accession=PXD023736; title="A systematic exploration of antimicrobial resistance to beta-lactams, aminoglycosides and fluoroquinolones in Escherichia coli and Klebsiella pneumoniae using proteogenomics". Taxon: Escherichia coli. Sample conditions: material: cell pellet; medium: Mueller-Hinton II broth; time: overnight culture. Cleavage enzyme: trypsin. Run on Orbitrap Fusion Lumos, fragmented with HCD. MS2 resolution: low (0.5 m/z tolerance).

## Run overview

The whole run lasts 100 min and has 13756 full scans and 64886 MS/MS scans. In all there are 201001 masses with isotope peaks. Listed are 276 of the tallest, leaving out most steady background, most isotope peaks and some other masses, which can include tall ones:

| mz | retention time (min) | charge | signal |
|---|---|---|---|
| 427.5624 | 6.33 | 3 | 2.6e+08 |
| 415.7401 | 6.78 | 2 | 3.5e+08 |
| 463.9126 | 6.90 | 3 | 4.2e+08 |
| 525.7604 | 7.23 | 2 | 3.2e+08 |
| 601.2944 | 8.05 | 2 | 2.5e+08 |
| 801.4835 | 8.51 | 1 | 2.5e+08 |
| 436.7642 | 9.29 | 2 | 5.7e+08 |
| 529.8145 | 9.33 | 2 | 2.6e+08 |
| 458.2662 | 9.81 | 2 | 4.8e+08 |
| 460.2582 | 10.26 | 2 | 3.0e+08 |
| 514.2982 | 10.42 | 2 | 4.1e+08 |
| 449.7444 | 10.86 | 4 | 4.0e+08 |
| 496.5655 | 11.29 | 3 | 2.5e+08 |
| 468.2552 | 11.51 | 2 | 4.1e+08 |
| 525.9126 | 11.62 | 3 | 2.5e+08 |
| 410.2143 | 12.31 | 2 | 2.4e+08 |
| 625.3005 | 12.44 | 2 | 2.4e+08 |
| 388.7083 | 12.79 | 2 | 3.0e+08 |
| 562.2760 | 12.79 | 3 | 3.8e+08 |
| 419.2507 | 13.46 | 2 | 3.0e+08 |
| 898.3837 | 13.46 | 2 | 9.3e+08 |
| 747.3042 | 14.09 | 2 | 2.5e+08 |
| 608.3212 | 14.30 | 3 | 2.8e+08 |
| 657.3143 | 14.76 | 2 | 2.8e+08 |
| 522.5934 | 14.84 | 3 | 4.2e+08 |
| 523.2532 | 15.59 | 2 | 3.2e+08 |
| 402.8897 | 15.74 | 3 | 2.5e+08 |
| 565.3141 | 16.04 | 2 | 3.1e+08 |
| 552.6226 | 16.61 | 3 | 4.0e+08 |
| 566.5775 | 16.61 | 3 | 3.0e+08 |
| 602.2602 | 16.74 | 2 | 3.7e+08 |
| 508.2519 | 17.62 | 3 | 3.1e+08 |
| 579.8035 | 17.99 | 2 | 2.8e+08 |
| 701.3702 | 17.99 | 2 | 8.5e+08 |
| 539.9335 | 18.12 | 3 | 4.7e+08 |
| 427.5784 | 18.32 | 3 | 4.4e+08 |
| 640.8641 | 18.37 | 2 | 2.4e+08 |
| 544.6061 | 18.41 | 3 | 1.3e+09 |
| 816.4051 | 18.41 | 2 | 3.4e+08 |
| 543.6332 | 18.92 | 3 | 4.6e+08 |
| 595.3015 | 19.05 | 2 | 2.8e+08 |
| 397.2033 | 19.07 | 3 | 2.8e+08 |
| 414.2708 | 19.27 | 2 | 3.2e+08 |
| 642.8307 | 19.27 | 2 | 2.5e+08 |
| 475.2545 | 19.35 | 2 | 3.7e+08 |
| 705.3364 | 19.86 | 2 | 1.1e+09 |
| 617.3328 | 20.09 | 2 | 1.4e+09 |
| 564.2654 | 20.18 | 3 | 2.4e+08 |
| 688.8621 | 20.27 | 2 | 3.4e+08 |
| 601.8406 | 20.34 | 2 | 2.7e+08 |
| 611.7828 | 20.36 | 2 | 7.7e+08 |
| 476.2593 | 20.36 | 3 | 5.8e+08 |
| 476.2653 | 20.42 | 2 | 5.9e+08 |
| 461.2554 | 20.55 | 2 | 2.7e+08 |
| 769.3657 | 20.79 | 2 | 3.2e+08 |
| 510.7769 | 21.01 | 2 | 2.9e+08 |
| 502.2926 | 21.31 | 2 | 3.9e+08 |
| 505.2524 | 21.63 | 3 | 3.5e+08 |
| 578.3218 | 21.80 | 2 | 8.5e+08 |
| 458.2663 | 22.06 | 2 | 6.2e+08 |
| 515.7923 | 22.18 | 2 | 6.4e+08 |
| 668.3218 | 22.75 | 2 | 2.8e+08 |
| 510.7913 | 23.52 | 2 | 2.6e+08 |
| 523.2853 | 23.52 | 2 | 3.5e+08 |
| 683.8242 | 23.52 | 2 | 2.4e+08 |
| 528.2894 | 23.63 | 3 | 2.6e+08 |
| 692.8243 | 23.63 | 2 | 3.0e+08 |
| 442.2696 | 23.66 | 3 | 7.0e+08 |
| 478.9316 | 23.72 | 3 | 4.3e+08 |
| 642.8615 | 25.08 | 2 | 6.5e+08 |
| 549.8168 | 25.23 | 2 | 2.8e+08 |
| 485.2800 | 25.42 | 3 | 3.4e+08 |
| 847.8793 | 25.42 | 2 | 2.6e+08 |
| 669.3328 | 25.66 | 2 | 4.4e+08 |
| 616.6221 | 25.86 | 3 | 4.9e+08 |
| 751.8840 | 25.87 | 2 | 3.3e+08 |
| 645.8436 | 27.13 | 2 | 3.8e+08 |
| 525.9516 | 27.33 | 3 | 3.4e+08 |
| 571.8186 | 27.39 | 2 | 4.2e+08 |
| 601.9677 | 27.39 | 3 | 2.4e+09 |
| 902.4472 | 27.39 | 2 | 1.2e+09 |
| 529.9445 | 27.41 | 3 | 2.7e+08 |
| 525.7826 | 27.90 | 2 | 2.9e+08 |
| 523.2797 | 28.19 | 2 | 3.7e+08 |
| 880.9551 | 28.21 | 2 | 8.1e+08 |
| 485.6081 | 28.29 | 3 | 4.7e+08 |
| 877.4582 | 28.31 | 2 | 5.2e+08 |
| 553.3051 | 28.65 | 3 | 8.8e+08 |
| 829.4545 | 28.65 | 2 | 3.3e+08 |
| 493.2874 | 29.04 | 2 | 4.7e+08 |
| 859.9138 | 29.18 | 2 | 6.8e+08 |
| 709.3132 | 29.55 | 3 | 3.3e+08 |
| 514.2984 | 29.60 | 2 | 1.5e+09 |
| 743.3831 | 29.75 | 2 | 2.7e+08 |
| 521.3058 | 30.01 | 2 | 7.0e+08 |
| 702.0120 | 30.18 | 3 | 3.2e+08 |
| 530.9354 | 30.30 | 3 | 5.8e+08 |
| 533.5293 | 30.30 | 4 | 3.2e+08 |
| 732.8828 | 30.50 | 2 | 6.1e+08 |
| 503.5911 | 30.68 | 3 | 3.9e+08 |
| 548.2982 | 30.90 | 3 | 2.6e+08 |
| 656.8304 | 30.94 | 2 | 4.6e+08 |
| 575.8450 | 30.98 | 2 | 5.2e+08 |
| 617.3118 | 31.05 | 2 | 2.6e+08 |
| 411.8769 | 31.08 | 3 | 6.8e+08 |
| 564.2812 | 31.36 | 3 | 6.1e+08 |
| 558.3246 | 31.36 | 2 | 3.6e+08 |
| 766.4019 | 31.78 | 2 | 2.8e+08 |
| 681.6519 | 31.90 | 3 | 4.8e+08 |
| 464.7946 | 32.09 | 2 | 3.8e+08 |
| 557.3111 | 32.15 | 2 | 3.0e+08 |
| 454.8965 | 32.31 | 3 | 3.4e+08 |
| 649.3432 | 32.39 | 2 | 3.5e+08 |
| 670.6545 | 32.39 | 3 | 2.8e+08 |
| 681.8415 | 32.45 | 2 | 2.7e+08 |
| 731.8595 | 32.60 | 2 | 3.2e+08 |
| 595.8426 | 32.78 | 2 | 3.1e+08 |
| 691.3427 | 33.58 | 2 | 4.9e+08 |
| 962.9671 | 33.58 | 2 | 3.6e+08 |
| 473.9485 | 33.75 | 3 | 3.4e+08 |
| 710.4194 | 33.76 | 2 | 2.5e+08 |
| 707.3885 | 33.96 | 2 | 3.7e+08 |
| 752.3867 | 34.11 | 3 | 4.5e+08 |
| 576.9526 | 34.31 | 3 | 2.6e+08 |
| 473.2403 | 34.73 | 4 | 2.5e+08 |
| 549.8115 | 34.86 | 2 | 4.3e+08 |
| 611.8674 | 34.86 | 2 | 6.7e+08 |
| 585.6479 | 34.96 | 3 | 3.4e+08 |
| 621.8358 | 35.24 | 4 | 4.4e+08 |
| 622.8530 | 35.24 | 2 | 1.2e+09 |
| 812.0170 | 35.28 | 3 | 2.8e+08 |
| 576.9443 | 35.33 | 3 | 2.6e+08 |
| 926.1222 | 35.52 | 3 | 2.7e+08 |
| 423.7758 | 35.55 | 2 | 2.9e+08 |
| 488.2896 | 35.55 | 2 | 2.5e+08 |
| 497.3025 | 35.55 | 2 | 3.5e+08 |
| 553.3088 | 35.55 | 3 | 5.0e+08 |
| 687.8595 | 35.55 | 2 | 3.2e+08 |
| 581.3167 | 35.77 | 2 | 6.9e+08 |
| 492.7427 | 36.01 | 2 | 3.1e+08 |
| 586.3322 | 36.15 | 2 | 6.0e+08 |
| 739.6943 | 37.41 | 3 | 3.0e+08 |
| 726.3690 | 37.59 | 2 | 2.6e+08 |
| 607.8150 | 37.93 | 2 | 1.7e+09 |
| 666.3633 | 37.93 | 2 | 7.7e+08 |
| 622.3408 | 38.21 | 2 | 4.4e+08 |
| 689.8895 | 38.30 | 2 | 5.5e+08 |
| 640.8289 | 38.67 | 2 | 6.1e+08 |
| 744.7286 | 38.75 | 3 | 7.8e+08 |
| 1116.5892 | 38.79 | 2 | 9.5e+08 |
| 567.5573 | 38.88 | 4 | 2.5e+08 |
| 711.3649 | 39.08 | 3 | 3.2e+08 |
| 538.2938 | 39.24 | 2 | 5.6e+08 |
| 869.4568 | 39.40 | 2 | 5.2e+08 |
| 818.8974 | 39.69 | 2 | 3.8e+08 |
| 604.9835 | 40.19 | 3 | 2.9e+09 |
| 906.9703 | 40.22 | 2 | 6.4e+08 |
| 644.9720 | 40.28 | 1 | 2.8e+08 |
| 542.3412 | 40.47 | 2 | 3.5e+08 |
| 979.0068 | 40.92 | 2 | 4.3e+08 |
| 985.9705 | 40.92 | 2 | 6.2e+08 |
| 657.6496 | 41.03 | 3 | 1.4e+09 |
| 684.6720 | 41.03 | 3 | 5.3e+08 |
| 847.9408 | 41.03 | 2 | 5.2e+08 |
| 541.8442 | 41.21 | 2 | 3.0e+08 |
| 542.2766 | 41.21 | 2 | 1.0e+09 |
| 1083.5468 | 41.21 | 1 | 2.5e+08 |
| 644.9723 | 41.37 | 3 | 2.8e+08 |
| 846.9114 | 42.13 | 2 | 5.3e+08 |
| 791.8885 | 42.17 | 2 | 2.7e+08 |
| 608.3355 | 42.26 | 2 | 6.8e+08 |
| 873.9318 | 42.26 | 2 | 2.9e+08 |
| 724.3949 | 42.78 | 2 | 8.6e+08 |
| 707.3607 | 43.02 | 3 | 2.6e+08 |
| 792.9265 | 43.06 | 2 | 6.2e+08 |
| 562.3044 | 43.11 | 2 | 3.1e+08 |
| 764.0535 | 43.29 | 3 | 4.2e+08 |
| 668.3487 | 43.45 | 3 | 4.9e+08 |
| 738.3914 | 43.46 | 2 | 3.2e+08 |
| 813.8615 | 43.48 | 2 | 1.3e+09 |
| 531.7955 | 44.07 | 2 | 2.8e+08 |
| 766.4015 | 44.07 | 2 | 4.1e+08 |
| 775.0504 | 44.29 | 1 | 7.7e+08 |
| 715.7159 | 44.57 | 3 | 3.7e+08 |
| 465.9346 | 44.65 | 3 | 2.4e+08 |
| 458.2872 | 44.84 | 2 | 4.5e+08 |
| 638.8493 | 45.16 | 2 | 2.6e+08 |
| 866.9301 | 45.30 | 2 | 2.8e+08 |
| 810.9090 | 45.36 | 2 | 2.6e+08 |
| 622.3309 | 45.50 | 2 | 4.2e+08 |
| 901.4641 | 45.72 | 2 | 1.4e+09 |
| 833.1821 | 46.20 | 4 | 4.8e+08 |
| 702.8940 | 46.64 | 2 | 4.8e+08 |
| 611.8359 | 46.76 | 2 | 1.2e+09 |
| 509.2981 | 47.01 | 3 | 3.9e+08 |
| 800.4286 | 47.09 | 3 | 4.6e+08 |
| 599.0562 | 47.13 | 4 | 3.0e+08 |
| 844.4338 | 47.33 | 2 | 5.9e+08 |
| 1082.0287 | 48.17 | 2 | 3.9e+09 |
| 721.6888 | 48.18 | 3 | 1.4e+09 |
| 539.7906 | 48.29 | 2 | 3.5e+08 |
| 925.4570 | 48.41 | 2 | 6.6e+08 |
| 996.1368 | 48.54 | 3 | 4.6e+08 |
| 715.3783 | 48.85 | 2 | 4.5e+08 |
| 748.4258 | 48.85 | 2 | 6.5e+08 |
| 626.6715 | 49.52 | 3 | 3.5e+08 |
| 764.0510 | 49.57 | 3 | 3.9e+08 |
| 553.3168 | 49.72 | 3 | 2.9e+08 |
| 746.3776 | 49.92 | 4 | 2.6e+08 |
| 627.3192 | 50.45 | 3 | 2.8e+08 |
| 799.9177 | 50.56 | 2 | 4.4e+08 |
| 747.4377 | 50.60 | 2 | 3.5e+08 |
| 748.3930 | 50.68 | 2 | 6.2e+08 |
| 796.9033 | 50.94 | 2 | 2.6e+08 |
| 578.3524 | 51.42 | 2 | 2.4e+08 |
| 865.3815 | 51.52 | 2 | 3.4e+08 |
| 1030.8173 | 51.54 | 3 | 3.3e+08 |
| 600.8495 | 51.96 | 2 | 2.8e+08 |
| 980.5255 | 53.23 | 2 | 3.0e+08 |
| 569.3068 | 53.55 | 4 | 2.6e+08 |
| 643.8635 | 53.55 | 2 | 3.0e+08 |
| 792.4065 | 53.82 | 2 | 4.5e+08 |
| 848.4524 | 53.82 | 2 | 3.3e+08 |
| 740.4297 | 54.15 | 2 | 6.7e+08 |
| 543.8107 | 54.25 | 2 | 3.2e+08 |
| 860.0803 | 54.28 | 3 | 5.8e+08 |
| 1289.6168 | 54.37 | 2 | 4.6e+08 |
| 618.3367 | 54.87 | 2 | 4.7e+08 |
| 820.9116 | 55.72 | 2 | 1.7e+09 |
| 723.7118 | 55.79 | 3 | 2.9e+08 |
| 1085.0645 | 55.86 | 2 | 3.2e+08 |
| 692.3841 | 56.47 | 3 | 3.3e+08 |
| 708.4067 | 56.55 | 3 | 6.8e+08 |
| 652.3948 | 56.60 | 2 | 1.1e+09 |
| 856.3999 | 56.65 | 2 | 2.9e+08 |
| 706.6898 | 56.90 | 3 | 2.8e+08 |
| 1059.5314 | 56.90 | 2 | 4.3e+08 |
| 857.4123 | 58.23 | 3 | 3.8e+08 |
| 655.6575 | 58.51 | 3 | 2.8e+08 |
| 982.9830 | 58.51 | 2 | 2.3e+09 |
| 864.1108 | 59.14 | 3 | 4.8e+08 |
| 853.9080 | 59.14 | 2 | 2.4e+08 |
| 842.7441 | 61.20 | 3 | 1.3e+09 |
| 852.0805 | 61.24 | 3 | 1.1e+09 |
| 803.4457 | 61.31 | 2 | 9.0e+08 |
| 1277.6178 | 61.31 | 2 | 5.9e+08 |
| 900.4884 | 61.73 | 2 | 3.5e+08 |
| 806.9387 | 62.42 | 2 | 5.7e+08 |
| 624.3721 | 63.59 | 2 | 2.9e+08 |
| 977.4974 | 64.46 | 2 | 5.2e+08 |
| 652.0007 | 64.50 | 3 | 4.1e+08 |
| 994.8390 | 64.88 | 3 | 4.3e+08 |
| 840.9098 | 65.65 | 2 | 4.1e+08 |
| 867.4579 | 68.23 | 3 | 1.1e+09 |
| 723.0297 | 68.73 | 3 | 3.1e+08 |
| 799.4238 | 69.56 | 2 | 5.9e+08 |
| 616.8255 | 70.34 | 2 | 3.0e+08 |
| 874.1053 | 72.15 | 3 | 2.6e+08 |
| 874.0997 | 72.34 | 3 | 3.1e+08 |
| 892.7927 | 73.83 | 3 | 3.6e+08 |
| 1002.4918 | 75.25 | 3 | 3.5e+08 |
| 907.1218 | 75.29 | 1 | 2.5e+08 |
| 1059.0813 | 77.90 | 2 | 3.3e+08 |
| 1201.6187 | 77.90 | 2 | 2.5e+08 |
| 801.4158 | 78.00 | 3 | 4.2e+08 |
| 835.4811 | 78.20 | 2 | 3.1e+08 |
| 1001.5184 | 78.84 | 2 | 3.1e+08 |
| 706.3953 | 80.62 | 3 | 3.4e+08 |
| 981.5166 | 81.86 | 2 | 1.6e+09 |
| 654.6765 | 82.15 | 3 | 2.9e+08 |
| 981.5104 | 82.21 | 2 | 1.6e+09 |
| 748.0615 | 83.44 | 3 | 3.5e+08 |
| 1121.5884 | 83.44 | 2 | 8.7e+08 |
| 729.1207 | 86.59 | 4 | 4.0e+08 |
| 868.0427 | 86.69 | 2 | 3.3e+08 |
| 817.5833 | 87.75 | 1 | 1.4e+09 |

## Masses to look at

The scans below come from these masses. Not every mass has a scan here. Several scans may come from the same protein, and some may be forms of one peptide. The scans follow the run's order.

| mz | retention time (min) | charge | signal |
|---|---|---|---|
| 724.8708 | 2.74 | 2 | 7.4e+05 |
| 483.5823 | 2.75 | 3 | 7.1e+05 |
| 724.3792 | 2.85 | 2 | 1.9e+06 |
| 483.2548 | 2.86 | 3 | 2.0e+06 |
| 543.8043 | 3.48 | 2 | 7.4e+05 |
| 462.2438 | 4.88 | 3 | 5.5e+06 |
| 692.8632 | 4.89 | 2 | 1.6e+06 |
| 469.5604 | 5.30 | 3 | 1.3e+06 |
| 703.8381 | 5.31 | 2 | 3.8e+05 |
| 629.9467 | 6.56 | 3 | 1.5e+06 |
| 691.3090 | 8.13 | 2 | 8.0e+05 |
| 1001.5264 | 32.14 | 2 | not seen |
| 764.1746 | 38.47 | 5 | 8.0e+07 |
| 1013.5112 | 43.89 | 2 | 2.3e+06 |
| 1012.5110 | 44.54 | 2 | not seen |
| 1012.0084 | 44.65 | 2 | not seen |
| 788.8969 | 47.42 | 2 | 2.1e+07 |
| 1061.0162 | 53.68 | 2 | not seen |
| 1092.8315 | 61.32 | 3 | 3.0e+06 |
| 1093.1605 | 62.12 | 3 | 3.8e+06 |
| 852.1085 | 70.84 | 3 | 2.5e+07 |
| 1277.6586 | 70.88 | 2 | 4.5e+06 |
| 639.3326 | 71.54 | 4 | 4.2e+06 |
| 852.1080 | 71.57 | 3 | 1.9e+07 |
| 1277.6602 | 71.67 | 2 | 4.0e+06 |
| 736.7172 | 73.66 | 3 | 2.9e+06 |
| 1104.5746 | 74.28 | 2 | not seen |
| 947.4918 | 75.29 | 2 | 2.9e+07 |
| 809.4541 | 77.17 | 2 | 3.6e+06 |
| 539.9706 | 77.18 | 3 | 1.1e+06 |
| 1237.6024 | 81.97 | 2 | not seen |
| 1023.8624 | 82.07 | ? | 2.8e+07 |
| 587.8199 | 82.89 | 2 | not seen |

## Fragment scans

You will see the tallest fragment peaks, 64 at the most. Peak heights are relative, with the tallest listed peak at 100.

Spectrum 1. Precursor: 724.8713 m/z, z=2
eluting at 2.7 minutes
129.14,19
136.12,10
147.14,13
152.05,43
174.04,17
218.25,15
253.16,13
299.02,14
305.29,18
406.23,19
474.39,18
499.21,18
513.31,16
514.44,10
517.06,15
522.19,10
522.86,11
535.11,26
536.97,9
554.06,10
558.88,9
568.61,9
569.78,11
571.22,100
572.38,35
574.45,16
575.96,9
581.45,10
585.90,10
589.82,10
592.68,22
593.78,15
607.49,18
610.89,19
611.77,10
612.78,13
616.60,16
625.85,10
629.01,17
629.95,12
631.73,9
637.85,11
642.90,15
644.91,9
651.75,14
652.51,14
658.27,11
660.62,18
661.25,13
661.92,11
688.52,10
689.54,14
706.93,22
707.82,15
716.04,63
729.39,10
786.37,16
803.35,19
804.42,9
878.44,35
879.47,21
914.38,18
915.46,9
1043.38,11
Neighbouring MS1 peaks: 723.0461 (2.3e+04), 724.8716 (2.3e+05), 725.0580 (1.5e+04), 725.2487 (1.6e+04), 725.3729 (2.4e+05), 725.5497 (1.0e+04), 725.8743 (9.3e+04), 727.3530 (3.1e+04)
Explained peaks: 147.14: y1 +K, 218.25: y2 +A, 305.29: y3 +S, 406.23: y4 +T, 535.11: y5 +E, 878.44: y9, 571.22: b5, 658.27: b6 +S, 729.39: b7 +A, 786.37: b8 +G, 914.38: b9 +K, 129.14: y1-H2O, 253.16: b2-NH3, 716.04: precursor-H2O++, 572.38: b5 iso1, 879.47: y9 iso1, 915.46: b9 iso1
Hits: {"LREGN(+0.98)SAGKETSAK": "very high, 98%"}
Source protein: Dihydrolipoyllysine-residue succinyltransferase component of 2-oxoglutarate dehydrogenase complex (sucB, P0AFG7)

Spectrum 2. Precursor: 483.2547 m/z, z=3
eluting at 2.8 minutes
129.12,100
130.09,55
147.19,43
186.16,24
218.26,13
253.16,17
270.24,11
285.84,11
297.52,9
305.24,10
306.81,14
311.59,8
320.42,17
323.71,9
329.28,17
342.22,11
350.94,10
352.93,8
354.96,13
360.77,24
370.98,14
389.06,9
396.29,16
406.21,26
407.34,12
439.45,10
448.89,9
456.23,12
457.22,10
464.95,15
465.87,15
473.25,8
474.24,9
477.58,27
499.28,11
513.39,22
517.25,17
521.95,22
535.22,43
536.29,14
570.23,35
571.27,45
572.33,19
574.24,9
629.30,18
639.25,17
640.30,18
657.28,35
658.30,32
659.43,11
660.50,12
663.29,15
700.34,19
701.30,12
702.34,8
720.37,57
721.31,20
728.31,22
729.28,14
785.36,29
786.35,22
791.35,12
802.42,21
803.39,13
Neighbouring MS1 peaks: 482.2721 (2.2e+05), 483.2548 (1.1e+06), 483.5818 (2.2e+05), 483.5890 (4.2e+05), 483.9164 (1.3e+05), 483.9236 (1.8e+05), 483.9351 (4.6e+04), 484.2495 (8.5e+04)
Relative to scan 1, this peptide measures about 0.99 Da lighter. Shared peaks include that scan's y1, y2, y3, y4 and y5.
Explained peaks: 147.19: y1 +K, 218.26: y2 +A, 305.24: y3 +S, 406.21: y4 +T, 535.22: y5 +E, 663.29: y6 +K, 720.37: y7 +G, 360.77: y7++, 791.35: y8 +A, 396.29: y8++, 270.24: b2 +LR, 456.23: b4 +EG, 570.23: b5 +N, 285.84: b5++, 657.28: b6 +S, 329.28: b6++, 728.31: b7 +A, 785.36: b8 +G, 521.95: b10++ +KE, 129.12: y1-H2O, 517.25: y5-H2O, 253.16: b2-NH3, 639.25: b6-H2O, 640.30: b6-NH3, 629.30: a6, 536.29: y5 iso1, 721.31: y7 iso1
Hits: {"LREGNSAGKETSAK": "very high, 99%"}
Source protein: Dihydrolipoyllysine-residue succinyltransferase component of 2-oxoglutarate dehydrogenase complex (sucB, P0AFG7)

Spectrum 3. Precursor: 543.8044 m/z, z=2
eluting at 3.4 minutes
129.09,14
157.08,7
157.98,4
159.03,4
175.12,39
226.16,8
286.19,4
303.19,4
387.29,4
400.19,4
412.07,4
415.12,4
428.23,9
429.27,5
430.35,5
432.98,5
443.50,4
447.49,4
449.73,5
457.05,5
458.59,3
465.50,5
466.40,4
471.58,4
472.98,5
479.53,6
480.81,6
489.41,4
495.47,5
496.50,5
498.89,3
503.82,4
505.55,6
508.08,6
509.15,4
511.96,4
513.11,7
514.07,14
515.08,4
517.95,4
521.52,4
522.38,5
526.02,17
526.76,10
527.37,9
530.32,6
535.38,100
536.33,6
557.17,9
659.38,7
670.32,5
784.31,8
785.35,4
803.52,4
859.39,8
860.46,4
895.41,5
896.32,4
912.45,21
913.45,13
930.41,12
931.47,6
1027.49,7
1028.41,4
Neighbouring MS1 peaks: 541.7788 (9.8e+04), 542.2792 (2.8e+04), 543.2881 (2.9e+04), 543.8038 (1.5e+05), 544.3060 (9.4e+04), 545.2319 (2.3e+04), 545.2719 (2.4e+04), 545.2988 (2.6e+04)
Explained peaks: 175.12: y1 +R, 303.19: y2 +K, 530.32: y4 +LN, 659.38: y5 +E, 859.39: y7 +AE, 930.41: y8 +A, 428.23: b4, 557.17: b5 +E, 670.32: b6 +L, 784.31: b7 +N, 912.45: b8 +K, 157.08: y1-H2O, 286.19: y2-NH3, 895.41: b8-NH3, 129.09: a1, 785.35: b7 iso1, 860.46: y7 iso1, 896.32: b8-NH3 iso1, 931.47: y8 iso1
Hits: {"RAAEELNKR": "very high, 99%"}
Source protein: Alkyl hydroperoxide reductase subunit F (ahpF, P35340)

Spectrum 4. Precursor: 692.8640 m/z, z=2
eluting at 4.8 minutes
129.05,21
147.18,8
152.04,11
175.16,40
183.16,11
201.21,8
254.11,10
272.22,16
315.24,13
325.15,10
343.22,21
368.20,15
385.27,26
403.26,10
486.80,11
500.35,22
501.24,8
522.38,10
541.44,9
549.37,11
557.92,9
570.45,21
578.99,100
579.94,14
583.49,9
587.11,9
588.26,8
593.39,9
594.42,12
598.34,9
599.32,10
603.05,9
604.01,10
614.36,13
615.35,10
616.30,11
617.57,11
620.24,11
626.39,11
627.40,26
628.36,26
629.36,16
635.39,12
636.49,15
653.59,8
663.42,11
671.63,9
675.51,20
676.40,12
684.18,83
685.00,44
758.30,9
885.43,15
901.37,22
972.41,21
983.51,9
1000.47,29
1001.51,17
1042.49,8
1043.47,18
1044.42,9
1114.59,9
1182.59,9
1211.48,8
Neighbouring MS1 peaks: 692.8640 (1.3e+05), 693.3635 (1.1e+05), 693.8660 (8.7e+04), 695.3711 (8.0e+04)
Explained peaks: 175.16: y1 +R, 627.40: y5, 885.43: y7 +EE, 578.99: y9++ +RD, 636.49: y10++ +D, 500.35: b4, 758.30: b6 +EE, 201.21: a2, 1182.59: a10, 368.20: b3-NH3 or y3-NH3, 385.27: y3 or b3, 983.51: y8-NH3 or b8-NH3, 1000.47: y8 or b8, 684.18: precursor-H2O++, 501.24: b4 iso1
Hits: {"IDRDEENKPIR": "very high, 99%"}
Source protein: a variant or close relative of GTPase HflX (hflX, P25519)

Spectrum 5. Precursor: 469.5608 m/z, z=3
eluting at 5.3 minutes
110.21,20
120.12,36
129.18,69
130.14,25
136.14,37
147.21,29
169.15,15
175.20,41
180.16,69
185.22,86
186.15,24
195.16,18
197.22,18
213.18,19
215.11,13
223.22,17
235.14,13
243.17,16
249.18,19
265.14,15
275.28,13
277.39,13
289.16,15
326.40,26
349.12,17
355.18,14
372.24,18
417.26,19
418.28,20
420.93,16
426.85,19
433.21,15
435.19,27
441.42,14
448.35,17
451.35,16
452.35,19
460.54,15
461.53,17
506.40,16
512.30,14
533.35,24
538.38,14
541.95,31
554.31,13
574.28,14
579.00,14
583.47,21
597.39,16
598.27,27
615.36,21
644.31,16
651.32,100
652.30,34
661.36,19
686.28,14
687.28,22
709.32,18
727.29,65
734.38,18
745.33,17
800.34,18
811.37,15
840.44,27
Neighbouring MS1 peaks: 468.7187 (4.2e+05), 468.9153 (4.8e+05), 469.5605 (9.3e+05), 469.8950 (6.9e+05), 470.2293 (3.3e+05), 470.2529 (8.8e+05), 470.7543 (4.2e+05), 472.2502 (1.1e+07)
Explained peaks: 175.20: y1 +R, 417.26: y3 +NK, 554.31: y4 +H, 651.32: y5 +P, 326.40: y5++, 538.38: y8++ +NYM(+15.99), 243.17: b2-H2O, 110.21: imm(H), 136.14: imm(Y), 652.30: y5 iso1
Hits: {"IM(+15.99)ANYM(+15.99)PHNKR": "very high, 99%"}
Source protein: [Ribosomal protein uS5]-alanine N-acetyltransferase (rimJ, P0A949)

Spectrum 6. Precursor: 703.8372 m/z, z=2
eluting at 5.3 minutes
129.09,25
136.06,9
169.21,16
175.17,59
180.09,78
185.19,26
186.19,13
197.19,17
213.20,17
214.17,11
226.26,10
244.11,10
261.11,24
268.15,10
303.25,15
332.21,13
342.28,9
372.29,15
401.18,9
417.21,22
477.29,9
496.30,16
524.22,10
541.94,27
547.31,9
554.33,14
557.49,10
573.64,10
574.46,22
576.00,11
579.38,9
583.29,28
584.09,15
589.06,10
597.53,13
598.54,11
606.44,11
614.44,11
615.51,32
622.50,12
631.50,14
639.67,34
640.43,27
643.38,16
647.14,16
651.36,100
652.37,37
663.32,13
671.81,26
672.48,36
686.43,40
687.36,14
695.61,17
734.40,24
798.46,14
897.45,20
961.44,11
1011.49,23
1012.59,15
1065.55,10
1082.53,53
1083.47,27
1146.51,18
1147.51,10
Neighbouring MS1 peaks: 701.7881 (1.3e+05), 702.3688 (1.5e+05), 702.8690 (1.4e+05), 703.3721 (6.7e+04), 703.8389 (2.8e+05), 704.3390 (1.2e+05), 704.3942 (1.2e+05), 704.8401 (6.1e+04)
The same neutral mass as scan 5, in a different charge state and at about the same time. The peaks in common include that scan's y1, y3, y4 and y5.
Explained peaks: 175.17: y1 +R, 303.25: y2 +K, 417.21: y3 +N, 554.33: y4 +H, 651.36: y5 +P, 798.46: y6 +M(+15.99), 961.44: y7 +Y, 1146.51: y9 +AN, 261.11: b2 +IM(+15.99), 332.21: b3 +A, 136.06: imm(Y), 652.37: y5 iso1, 1147.51: y9 iso1
Hits: {"IM(+15.99)ANYM(+15.99)PHNKR": "very high, 99%"}
Source protein: [Ribosomal protein uS5]-alanine N-acetyltransferase (rimJ, P0A949)

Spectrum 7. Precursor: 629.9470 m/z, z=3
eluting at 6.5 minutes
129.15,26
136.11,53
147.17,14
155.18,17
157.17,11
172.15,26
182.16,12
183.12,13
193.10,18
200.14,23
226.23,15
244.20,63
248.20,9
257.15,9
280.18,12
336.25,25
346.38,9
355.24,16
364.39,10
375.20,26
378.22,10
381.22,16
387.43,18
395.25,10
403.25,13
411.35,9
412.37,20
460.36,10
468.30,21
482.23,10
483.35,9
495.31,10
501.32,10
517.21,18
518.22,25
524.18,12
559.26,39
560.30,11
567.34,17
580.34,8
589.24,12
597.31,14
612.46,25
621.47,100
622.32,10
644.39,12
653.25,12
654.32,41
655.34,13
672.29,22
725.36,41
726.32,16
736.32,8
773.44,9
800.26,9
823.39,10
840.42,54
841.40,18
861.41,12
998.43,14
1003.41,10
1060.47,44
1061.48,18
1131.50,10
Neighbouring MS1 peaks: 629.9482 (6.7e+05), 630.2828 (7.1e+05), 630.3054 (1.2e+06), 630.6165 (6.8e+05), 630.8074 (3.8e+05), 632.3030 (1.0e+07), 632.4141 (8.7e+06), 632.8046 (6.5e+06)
Explained peaks: 147.17: y1 +K, 248.20: y2 +T, 411.35: y3 +M(+31.99), 800.26: y6 +MEE, 501.32: y8++ +SN, 355.24: b3 +RPT, 412.37: b4 +G, 559.26: b5 +M(+15.99), 280.18: b5++, 672.29: b6 +L, 773.44: b7 +T, 387.43: b7++, 395.25: b4-NH3, 654.32: b6-H2O, 226.23: a2, 129.15: a1 or y1-H2O, 560.30: b5 iso1, 655.34: b6-H2O iso1
Hits: {"RPTGM(+15.99)LTNSNMEEM(+31.99)TK": "moderate, 65%", "RPTGM(+15.99)LTNSNM(+31.99)EEMTK": "very low, 20%"}
Source protein: Replicative helicase loader DnaC (dnaC, P0AEF2)

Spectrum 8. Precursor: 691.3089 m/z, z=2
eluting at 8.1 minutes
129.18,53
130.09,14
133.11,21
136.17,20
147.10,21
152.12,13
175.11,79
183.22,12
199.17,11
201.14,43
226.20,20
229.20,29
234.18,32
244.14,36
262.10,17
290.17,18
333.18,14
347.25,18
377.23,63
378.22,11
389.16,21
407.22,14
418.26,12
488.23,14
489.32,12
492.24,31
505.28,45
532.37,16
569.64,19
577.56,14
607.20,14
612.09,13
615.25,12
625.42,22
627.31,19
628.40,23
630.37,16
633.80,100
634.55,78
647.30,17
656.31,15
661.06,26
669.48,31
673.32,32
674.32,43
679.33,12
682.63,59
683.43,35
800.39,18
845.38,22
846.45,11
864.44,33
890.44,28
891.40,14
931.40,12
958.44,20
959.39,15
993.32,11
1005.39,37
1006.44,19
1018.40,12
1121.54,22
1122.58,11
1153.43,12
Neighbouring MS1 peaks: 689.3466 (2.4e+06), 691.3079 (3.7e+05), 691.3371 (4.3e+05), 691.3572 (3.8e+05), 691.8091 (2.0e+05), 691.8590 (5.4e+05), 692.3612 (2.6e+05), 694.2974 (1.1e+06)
Explained peaks: 147.10: y1 +K, 234.18: y2 +S, 347.25: y3 +L, 418.26: y4 +A, 532.37: y5 +N, 679.33: y6 +M(+15.99), 864.44: y8 +GQ, 993.32: y9 +E, 1153.43: y10 +C(+57.02), 577.56: y10++, 229.20: b2 +VE, 389.16: b3 +C(+57.02), 129.18: y1-H2O, 1018.40: b9-NH3, 201.14: a2, 682.63: precursor-H2O++
Hits: {"VEC(+57.02)EGQM(+15.99)NALSK": "very high, 99%"}
Source protein: Replicative helicase loader DnaC (dnaC, P0AEF2)

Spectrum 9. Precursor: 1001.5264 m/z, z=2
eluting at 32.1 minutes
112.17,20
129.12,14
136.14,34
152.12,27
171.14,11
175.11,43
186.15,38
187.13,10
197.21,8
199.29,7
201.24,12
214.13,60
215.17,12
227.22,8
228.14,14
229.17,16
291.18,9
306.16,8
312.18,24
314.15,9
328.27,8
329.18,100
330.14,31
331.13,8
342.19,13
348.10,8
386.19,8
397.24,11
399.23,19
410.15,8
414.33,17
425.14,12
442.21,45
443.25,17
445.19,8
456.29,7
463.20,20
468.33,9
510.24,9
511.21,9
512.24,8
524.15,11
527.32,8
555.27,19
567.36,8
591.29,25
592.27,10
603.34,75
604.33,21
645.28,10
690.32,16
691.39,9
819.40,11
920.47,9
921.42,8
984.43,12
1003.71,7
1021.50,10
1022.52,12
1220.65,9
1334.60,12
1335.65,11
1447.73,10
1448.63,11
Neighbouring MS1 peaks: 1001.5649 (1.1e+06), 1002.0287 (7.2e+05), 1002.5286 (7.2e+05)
Explained peaks: 291.18: y3 +GSK, 463.20: y5 +GD, 591.29: y6 +K, 690.32: y7 +V, 819.40: y8 +E, 920.47: y9 +T, 1021.50: y10 +T, 1220.65: y12 +AQ, 1334.60: y13 +N, 1447.73: y14 +L, 214.13: b2 +NV, 329.18: b3 +D, 442.21: b4 +I, 555.27: b5 +I, 129.12: y1-H2O, 445.19: y5-H2O, 197.21: b2-NH3, 312.18: b3-NH3, 425.14: b4-NH3, 186.15: a2, 527.32: a5, 443.25: b4 iso1, 592.27: y6 iso1, 691.39: y7 iso1, 1335.65: y13 iso1
Hits: {"NVDIILNAQTTEVKGDGSK": "very high, 98%"}
Source protein: Alkyl hydroperoxide reductase subunit F (ahpF, P35340)

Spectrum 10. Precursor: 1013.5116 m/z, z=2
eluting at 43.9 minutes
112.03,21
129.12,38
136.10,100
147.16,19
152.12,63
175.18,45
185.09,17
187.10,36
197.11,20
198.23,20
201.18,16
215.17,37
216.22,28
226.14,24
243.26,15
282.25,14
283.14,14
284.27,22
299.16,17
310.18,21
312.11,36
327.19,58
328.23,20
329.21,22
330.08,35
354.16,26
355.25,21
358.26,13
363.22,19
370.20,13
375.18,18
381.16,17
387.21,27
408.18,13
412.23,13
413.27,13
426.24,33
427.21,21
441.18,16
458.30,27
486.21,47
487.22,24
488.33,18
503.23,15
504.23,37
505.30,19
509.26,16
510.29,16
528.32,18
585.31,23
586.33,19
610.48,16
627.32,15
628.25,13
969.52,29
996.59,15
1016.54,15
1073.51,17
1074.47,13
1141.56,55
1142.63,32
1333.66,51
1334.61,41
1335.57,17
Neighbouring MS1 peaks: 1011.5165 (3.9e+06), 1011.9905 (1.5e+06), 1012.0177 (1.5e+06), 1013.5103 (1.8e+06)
Explained peaks: none
Hits: not identified

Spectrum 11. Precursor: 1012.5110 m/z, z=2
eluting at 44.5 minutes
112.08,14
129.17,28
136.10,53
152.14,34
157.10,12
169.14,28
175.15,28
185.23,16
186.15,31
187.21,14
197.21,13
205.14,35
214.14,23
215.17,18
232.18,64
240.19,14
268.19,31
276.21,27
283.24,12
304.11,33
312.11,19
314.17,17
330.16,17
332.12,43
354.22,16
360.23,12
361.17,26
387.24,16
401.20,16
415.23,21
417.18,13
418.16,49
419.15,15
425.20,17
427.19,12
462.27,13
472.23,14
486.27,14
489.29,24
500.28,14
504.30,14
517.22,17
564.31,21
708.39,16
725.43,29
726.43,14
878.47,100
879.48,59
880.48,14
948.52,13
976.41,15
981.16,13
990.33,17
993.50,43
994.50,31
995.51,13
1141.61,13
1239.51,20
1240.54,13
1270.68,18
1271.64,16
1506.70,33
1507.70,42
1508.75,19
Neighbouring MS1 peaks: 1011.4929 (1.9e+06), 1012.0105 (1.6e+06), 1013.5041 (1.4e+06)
Explained peaks: 175.15: y1 +R, 232.18: y2 +G, 360.23: y3 +Q, 417.18: y4 +G, 564.31: y5 +F, 878.47: y8 +GKE, 993.50: y9 +N(+0.98), 1239.51: y11 +FV, 1506.70: y14 +PAV, 214.14: b2 +NV, 361.17: b3 +M(+15.99), 418.16: b4 +G, 517.22: b5 +V, 157.10: y1-H2O, 197.21: b2-NH3, 401.20: b4-NH3, 500.28: b5-NH3, 186.15: a2, 489.29: a5, 419.15: b4 iso1, 879.48: y8 iso1, 994.50: y9 iso1, 1240.54: y11 iso1
Hits: {"NVM(+15.99)GVPAVFVN(+0.98)GKEFGQGR picked at isotope +1": "high, 90%"}
Source protein: Alkyl hydroperoxide reductase subunit F (ahpF, P35340)

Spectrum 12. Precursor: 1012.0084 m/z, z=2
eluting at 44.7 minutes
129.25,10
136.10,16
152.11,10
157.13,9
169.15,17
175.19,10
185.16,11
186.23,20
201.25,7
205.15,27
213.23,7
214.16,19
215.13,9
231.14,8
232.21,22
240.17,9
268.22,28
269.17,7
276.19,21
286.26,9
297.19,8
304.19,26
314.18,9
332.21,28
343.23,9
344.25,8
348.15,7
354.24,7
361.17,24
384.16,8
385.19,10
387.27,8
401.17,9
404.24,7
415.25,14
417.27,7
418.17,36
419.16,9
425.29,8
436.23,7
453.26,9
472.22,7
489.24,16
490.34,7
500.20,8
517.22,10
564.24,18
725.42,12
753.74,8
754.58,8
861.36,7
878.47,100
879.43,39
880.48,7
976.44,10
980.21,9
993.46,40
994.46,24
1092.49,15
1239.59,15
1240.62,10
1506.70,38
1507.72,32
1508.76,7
Explained peaks: 175.19: y1 +R, 232.21: y2 +G, 417.27: y4 +GQ, 564.24: y5 +F, 878.47: y8 +GKE, 993.46: y9 +N(+0.98), 1092.49: y10 +V, 1239.59: y11 +F, 1506.70: y14 +PAV, 361.17: b3 +NVM(+15.99), 418.17: b4 +G, 517.22: b5 +V, 157.13: y1-H2O, 861.36: y8-NH3, 976.44: y9-NH3, 401.17: b4-NH3, 500.20: b5-NH3, 186.23: a2, 489.24: a5, 214.16: b2 or y2-H2O, 343.23: y3-NH3 or b3-H2O, 419.16: b4 iso1, 879.43: y8 iso1, 994.46: y9 iso1, 1240.62: y11 iso1, 1507.72: y14 iso1
Hits: {"NVM(+15.99)GVPAVFVN(+0.98)GKEFGQGR": "high, 95%"}
Source protein: Alkyl hydroperoxide reductase subunit F (ahpF, P35340)

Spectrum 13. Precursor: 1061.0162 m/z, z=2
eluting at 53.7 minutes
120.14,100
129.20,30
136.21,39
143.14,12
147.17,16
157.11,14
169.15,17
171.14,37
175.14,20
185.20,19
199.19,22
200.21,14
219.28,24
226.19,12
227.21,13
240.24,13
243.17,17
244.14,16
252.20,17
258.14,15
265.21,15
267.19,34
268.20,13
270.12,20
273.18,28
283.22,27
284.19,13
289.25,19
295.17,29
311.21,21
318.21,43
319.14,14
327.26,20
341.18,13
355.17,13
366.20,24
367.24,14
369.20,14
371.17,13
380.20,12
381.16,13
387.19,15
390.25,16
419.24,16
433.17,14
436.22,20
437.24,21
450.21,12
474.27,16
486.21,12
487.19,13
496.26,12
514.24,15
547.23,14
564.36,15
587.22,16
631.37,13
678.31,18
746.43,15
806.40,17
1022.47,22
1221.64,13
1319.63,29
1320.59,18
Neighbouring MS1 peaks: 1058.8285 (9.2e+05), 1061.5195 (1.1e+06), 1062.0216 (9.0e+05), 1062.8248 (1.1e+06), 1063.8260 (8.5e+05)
Explained peaks: 147.17: y1 +K, 436.22: y3 +W(+3.99)V, 564.36: y4 +Q, 678.31: y5 +N, 806.40: y6 +Q, 1022.47: y8 +TD, 1319.63: y11 +PTV, 171.14: b2 +VA, 318.21: b3 +F, 129.20: y1-H2O, 419.24: y3-NH3, 547.23: y4-NH3, 143.14: a2, 437.24: a4, 120.14: imm(F), 136.21: imm(Y), 1320.59: y11 iso1
Hits: {"VAFFYSSPTVTDQNQW(+3.99)VK": "high, 85%"}
Source protein: Autoinducer 2-binding protein LsrB (lsrB, Q8XAY9)

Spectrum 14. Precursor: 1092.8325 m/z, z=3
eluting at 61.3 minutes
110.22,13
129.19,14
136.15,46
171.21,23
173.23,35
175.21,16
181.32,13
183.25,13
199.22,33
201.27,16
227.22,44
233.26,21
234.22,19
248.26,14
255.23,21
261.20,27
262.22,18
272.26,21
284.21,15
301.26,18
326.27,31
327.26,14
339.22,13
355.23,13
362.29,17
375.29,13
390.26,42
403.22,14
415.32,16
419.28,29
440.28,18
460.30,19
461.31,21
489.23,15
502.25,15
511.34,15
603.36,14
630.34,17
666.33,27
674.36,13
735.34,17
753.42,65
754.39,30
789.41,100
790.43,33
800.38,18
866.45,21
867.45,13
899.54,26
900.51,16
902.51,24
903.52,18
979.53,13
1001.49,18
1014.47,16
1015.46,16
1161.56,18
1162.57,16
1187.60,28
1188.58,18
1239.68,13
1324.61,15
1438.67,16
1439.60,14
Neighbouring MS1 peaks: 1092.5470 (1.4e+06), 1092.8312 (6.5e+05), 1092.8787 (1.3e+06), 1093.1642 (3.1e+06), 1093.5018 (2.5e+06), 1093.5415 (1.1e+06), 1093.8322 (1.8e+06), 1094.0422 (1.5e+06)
Explained peaks: 175.21: y1 +R, 272.26: y2 +P, 460.30: y4 +ST, 630.34: y6 +AV, 261.20: b2 +YP, 390.26: b3 +E, 489.23: b4 +V, 603.36: b5 +N, 674.36: b6 +A, 1161.56: b11, 255.23: y2-NH3, 355.23: y3-H2O, 233.26: a2, 362.29: a3, 461.31: a4, 110.22: imm(H), 136.15: imm(Y), 1162.57: b11 iso1
Hits: {"YPEVNASIDGDDVVYHNYFDVSM(+15.99)AVSTPR": "high, 90%"}
Source protein: Dihydrolipoyllysine-residue succinyltransferase component of 2-oxoglutarate dehydrogenase complex (sucB, P0AFG7)

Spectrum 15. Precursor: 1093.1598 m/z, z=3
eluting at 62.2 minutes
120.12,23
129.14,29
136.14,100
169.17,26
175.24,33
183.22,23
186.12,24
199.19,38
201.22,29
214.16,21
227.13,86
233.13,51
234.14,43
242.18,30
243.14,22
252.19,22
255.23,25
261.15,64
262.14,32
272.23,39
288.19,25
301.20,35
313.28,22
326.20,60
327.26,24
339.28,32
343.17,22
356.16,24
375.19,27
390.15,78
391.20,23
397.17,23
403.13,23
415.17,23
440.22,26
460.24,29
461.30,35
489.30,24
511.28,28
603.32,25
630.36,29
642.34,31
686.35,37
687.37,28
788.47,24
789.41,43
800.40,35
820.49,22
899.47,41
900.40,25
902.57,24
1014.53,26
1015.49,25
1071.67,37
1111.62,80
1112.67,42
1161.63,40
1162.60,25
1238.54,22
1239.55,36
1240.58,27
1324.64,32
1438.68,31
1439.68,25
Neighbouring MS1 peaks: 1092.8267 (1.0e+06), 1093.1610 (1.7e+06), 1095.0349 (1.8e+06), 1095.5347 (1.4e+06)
Relative to scan 14, this peptide measures about 0.98 Da heavier. Shared peaks include scan 14's b3, b4, b5, b11, y1, y2, y4 and y6.
Explained peaks: 175.24: y1 +R, 272.23: y2 +P, 460.24: y4 +ST, 630.36: y6 +AV, 902.57: y15++, 261.15: b2 +YP, 390.15: b3 +E, 489.30: b4 +V, 603.32: b5 +N, 1161.63: b11, 1324.64: b23++, 255.23: y2-NH3, 356.16: y3-NH3, 233.13: a2, 120.12: imm(F), 136.14: imm(Y), 391.20: b3 iso1, 1162.60: b11 iso1
Hits: {"YPEVNASIDGDDVVYHN(+0.98)YFDVSM(+15.99)AVSTPR": "low, 55%", "YPEVNASIDGDDVVYHNYFDVSM(+15.99)AVSTPR picked at isotope +1": "very low, 10%", "YPEVN(+0.98)ASIDGDDVVYHNYFDVSM(+15.99)AVSTPR": "very low, 10%"}
Source protein: Dihydrolipoyllysine-residue succinyltransferase component of 2-oxoglutarate dehydrogenase complex (sucB, P0AFG7), if the peptide is right

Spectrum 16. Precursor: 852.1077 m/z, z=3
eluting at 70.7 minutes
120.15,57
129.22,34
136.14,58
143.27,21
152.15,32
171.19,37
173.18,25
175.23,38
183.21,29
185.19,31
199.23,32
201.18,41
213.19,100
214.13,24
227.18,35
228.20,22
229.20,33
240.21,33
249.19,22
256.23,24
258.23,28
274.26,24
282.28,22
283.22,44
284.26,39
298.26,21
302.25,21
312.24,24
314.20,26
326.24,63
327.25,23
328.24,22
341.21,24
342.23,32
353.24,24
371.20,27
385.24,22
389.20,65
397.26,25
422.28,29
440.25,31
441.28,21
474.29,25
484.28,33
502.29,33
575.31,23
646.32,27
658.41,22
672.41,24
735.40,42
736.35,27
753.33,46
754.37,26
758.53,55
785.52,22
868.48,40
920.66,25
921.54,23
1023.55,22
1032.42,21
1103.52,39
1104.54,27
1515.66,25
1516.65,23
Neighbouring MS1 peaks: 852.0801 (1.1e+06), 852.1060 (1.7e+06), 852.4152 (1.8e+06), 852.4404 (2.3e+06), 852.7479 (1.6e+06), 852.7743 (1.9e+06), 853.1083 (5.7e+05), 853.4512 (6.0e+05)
Explained peaks: 474.29: y3 +W(+3.99)HK, 575.31: y4 +T, 646.32: y5 +A, 1032.42: y9, 1103.52: y10 +A, 1515.66: y14, 758.53: y14++, 175.23: b2 +SS, 274.26: b3 +V, 389.20: b4 +D, 502.29: b5 +I, 129.22: y1-H2O, 256.23: b3-H2O, 371.20: b4-H2O, 484.28: b5-H2O, 1104.54: y10 iso1, 1516.65: y14 iso1
Hits: {"SSVDILVPDLPESVADATVATW(+3.99)HK": "high, 90%"}
Source protein: Dihydrolipoyllysine-residue succinyltransferase component of 2-oxoglutarate dehydrogenase complex (sucB, P0AFG7)

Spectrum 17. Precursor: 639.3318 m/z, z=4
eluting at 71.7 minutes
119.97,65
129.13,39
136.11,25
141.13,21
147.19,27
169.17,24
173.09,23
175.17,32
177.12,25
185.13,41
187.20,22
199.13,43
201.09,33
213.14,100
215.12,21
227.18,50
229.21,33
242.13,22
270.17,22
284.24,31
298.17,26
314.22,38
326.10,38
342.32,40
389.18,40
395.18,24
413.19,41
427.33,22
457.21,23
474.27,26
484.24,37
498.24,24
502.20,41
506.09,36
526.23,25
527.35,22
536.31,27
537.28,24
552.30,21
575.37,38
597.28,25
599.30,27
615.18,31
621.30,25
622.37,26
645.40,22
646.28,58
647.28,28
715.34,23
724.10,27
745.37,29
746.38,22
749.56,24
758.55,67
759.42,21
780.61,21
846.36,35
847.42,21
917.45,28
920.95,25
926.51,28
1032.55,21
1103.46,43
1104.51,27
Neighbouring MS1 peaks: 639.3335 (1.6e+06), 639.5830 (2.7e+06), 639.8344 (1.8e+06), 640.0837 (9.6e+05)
The same neutral mass as scan 16, at another charge. Recurring here: that scan's b4, b5, y3, y4, y5, y9, y10 and y14++.
Explained peaks: 284.24: y2 +HK, 474.27: y3 +W(+3.99), 575.37: y4 +T, 646.28: y5 +A, 745.37: y6 +V, 846.36: y7 +T, 917.45: y8 +A, 1032.55: y9 +D, 1103.46: y10 +A, 552.30: y10++, 645.40: y12++ +SV, 758.55: y14++ +PE, 506.09: y14+++, 920.95: y17++ +PDL, 175.17: b2 +SS, 389.18: b4 +VD, 502.20: b5 +I, 615.18: b6 +L, 926.51: b9 +VPD, 129.13: y1-H2O, 457.21: y3-NH3, 484.24: b5-H2O, 597.28: b6-H2O, 147.19: y1 or a2, 647.28: y5 iso1, 847.42: y7 iso1, 1104.51: y10 iso1
Hits: {"SSVDILVPDLPESVADATVATW(+3.99)HK": "high, 90%"}
Source protein: Dihydrolipoyllysine-residue succinyltransferase component of 2-oxoglutarate dehydrogenase complex (sucB, P0AFG7)

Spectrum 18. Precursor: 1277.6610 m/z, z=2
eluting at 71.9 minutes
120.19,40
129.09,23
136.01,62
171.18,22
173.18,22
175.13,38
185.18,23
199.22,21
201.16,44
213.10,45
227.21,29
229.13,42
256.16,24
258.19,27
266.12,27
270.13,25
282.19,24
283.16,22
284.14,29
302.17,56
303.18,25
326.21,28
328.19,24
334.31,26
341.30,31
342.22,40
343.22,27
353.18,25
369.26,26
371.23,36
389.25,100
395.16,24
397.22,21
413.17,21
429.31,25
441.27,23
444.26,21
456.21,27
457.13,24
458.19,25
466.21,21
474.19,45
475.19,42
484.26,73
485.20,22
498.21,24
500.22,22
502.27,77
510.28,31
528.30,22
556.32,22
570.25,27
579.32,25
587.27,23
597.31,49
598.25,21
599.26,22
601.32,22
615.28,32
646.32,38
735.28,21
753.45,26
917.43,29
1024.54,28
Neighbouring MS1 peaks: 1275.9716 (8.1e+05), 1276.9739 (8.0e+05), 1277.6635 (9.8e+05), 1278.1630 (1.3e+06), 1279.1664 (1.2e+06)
Explained peaks: 284.14: y2 +HK, 474.19: y3 +W(+3.99), 646.32: y5 +AT, 917.43: y8 +ATV, 175.13: b2 +SS, 389.25: b4 +VD, 502.27: b5 +I, 615.28: b6 +L, 129.09: y1-H2O, 266.12: y2-H2O, 456.21: y3-H2O, 256.16: b3-H2O, 371.23: b4-H2O, 484.26: b5-H2O, 597.31: b6-H2O, 587.27: a6, 485.20: b5-H2O iso1, 598.25: b6-H2O iso1
Hits: {"SSVDILVPDLPESVADATVATW(+3.99)HK": "very low, 35%"}
Source protein: Dihydrolipoyllysine-residue succinyltransferase component of 2-oxoglutarate dehydrogenase complex (sucB, P0AFG7), if the peptide is right

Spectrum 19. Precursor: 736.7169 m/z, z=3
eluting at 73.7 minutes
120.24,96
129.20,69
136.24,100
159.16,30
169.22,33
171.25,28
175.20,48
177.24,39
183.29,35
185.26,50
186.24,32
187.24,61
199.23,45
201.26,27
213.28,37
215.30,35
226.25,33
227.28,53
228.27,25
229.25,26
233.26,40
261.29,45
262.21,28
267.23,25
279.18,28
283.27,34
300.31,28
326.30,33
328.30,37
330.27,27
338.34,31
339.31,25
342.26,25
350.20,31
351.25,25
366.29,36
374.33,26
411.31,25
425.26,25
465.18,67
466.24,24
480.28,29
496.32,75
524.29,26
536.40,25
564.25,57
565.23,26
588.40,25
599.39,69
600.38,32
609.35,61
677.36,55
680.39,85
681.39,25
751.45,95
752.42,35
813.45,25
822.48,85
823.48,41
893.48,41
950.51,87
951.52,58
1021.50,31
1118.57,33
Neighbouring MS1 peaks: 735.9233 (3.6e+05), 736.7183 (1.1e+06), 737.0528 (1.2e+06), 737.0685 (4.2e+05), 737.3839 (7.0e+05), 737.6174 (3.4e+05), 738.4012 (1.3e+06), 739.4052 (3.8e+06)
Explained peaks: 175.20: y1 +R, 496.32: y4 +YSA, 609.35: y5 +I, 680.39: y6 +A, 751.45: y7 +A, 822.48: y8 +A, 893.48: y9 +A, 950.51: y10 +G, 1021.50: y11 +A, 1118.57: y12 +P, 588.40: y13++ +G, 187.24: b2 +DA, 350.20: b3 +Y, 465.18: b4 +D, 564.25: b5 +V, 677.36: b6 +L, 229.25: y2-NH3, 159.16: a2, 136.24: imm(Y), 466.24: b4 iso1, 565.23: b5 iso1, 681.39: y6 iso1, 752.42: y7 iso1, 823.48: y8 iso1, 951.52: y10 iso1
Hits: {"DAYDVLIVGSGPAGAAAAIYSAR": "very high, 99%"}
Source protein: Alkyl hydroperoxide reductase subunit F (ahpF, P35340)

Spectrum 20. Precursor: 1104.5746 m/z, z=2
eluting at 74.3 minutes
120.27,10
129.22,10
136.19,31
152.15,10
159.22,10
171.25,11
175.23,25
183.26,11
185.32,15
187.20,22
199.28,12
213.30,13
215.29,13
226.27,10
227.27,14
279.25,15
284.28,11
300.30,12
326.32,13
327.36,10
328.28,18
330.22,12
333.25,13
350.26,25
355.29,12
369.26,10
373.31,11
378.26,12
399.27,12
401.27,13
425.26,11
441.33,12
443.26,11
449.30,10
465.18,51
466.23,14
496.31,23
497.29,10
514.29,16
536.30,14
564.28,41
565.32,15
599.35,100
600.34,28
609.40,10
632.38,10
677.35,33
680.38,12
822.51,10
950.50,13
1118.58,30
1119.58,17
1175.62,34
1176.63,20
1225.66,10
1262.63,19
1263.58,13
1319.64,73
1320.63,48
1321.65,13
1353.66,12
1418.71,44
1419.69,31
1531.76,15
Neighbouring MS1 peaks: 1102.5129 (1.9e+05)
Same neutral mass as scan 19, at another charge. The peaks in common include scan 19's b6, y1, y4, y5, y6, y8, y10 and y12.
Explained peaks: 175.23: y1 +R, 333.25: y3 +SA, 496.31: y4 +Y, 609.40: y5 +I, 680.38: y6 +A, 822.51: y8 +AA, 950.50: y10 +GA, 1118.58: y12 +PA, 1175.62: y13 +G, 1262.63: y14 +S, 1319.64: y15 +G, 1418.71: y16 +V, 1531.76: y17 +I, 187.20: b2 +DA, 350.26: b3 +Y, 465.18: b4 +D, 564.28: b5 +V, 677.35: b6 +L, 159.22: a2, 536.30: a5, 136.19: imm(Y), 466.23: b4 iso1, 497.29: y4 iso1, 565.32: b5 iso1, 1119.58: y12 iso1, 1176.63: y13 iso1, 1263.58: y14 iso1, 1320.63: y15 iso1, 1419.69: y16 iso1
Hits: {"DAYDVLIVGSGPAGAAAAIYSAR": "high, 90%"}
Source protein: Alkyl hydroperoxide reductase subunit F (ahpF, P35340)

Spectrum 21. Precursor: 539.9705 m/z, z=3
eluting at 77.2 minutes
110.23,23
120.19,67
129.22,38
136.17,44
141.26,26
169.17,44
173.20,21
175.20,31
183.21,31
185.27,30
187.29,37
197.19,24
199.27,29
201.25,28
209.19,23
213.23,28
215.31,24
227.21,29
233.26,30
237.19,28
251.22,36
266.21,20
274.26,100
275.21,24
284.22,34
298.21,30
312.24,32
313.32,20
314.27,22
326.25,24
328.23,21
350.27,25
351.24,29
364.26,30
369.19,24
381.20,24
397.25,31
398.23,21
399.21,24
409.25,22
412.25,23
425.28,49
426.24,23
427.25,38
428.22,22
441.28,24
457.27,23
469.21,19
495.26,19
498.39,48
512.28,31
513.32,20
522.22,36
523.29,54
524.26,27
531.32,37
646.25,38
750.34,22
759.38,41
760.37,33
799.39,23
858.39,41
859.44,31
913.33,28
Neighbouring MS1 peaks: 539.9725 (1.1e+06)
Explained peaks: 175.20: y1 +R, 274.26: y2 +V, 531.32: y5 +AAD, 646.25: y6 +D, 759.38: y7 +I, 858.39: y8 +V, 498.39: y9++ +H, 183.21: b2 +(-17.03)-QA, 284.22: b3 +T, 397.25: b4 +L, 381.20: b7++ +LLH, 266.21: b3-H2O or y5++, 110.23: imm(H)
Hits: {"(-17.03)-QATLLLHVIDAADVR": "very high, 99%"}
Source protein: GTPase HflX (hflX, P25519)

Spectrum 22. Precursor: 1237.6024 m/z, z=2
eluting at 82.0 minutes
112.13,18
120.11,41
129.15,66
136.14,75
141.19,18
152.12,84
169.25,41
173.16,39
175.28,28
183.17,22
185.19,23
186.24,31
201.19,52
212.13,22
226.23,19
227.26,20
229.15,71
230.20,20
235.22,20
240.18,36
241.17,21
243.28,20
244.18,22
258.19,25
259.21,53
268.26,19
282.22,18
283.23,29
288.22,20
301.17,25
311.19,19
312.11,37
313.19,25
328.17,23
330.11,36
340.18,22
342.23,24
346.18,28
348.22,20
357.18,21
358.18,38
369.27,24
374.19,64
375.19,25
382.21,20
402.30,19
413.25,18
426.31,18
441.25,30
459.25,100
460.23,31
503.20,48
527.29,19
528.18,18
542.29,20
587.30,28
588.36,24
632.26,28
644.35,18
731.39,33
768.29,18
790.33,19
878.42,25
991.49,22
Explained peaks: 459.25: y5, 587.30: y6 +K, 644.35: y7 +G, 731.39: y8 +S, 878.42: y9 +F, 991.49: y10 +I, 112.13: b1 +(-17.03)-Q, 374.19: b3 +YV, 503.20: b4 +E, 632.26: b5 +E, 129.15: y1-H2O, 441.25: y5-H2O, 357.18: b3-NH3, 346.18: a3, 120.11: imm(F), 136.14: imm(Y), 460.23: y5 iso1
Hits: {"(-17.03)-QYVEEFDGNIASFIFSGKPGTGK": "high, 90%"}
Source protein: Replicative helicase loader DnaC (dnaC, P0AEF2)

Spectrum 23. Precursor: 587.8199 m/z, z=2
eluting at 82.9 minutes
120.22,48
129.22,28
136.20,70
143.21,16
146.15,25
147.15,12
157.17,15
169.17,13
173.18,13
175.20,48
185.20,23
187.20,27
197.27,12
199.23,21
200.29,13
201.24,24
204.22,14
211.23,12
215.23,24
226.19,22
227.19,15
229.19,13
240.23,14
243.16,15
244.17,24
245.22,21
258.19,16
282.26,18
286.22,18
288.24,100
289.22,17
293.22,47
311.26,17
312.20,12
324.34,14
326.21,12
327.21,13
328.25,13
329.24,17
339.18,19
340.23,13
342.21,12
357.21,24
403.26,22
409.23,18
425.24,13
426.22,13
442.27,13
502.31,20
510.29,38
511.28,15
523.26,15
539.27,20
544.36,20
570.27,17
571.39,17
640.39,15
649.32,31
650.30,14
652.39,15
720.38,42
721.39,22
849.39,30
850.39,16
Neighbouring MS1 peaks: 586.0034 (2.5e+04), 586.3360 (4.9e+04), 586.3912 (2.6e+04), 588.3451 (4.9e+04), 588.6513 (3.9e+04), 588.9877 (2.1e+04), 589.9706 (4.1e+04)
Explained peaks: 523.26: y4, 258.19: b2 +QE, 539.27: b5 +PAL, 652.39: b6 +I, 240.23: b2-H2O, 409.23: b4-NH3, 327.21: a3, 136.20: imm(Y)
Hits: {"QEPALIDYLI": "very low, 25%"}
Source protein: GTPase HflX (hflX, P25519), if the peptide is right

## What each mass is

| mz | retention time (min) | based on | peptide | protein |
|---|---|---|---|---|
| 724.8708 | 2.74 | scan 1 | LREGN(+0.98)SAGKETSAK | sucB |
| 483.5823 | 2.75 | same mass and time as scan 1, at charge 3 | LREGN(+0.98)SAGKETSAK | sucB |
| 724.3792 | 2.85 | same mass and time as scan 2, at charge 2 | LREGNSAGKETSAK | sucB |
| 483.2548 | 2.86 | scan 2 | LREGNSAGKETSAK | sucB |
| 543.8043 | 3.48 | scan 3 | RAAEELNKR | ahpF |
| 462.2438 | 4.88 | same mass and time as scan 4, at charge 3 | IDRDEENKPIR | a variant or close relative of hflX |
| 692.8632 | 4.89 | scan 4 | IDRDEENKPIR | a variant or close relative of hflX |
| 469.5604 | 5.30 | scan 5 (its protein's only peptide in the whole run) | IM(+15.99)ANYM(+15.99)PHNKR | rimJ (rests on one peptide) |
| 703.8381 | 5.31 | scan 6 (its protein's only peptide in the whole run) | IM(+15.99)ANYM(+15.99)PHNKR | rimJ (rests on one peptide) |
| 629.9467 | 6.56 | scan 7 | RPTGM(+15.99)LTNSNMEEM(+31.99)TK (site uncertain) | dnaC |
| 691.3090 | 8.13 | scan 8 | VEC(+57.02)EGQM(+15.99)NALSK | dnaC |
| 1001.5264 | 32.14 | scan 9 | NVDIILNAQTTEVKGDGSK | ahpF |
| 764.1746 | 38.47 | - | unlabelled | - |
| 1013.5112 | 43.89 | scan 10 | unlabelled | - |
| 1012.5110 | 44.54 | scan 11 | NVM(+15.99)GVPAVFVN(+0.98)GKEFGQGR picked at isotope +1 | ahpF |
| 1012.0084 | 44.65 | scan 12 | NVM(+15.99)GVPAVFVN(+0.98)GKEFGQGR | ahpF |
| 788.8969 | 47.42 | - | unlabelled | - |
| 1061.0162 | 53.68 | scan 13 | VAFFYSSPTVTDQNQW(+3.99)VK | lsrB |
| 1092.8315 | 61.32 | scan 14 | YPEVNASIDGDDVVYHNYFDVSM(+15.99)AVSTPR | sucB |
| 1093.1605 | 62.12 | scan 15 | YPEVNASIDGDDVVYHN(+0.98)YFDVSM(+15.99)AVSTPR (uncertain) | sucB, if the peptide is right |
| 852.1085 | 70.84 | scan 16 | SSVDILVPDLPESVADATVATW(+3.99)HK | sucB |
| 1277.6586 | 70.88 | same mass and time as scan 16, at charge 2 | SSVDILVPDLPESVADATVATW(+3.99)HK | sucB |
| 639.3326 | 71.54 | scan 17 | SSVDILVPDLPESVADATVATW(+3.99)HK | sucB |
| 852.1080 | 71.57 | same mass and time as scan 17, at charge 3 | SSVDILVPDLPESVADATVATW(+3.99)HK | sucB |
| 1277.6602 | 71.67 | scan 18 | SSVDILVPDLPESVADATVATW(+3.99)HK (only a guess) | sucB, if the peptide is right |
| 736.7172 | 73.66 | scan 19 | DAYDVLIVGSGPAGAAAAIYSAR | ahpF |
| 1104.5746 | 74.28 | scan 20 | DAYDVLIVGSGPAGAAAAIYSAR | ahpF |
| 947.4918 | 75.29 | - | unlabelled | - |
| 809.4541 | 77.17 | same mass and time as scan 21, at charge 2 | (-17.03)-QATLLLHVIDAADVR | hflX |
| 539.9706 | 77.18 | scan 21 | (-17.03)-QATLLLHVIDAADVR | hflX |
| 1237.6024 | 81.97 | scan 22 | (-17.03)-QYVEEFDGNIASFIFSGKPGTGK | dnaC |
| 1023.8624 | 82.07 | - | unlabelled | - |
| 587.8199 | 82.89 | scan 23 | QEPALIDYLI (only a guess) | hflX, if the peptide is right |

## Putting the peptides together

- Scans 1, 2, 14, 16 and 17: 3 peptides of Dihydrolipoyllysine-residue succinyltransferase component of 2-oxoglutarate dehydrogenase complex (sucB, P0AFG7). These scans cover residues 2-25, 77-90 and 249-277 of its 405 residues. Scans 15 and 18 may belong here too.
- Scans 3, 9, 11, 12, 19 and 20: 4 peptides of Alkyl hydroperoxide reductase subunit F (ahpF, P35340). These scans cover residues 167-185, 202-233 and 405-423 of its 521 residues.
- Scans 4 and 21: 2 peptides of GTPase HflX (hflX, P25519) or of its close relatives. Scan 23 may belong here too.
- Scans 7, 8 and 22: 3 peptides of Replicative helicase loader DnaC (dnaC, P0AEF2). These scans cover residues 76-87, 90-112 and 196-211 of its 245 residues.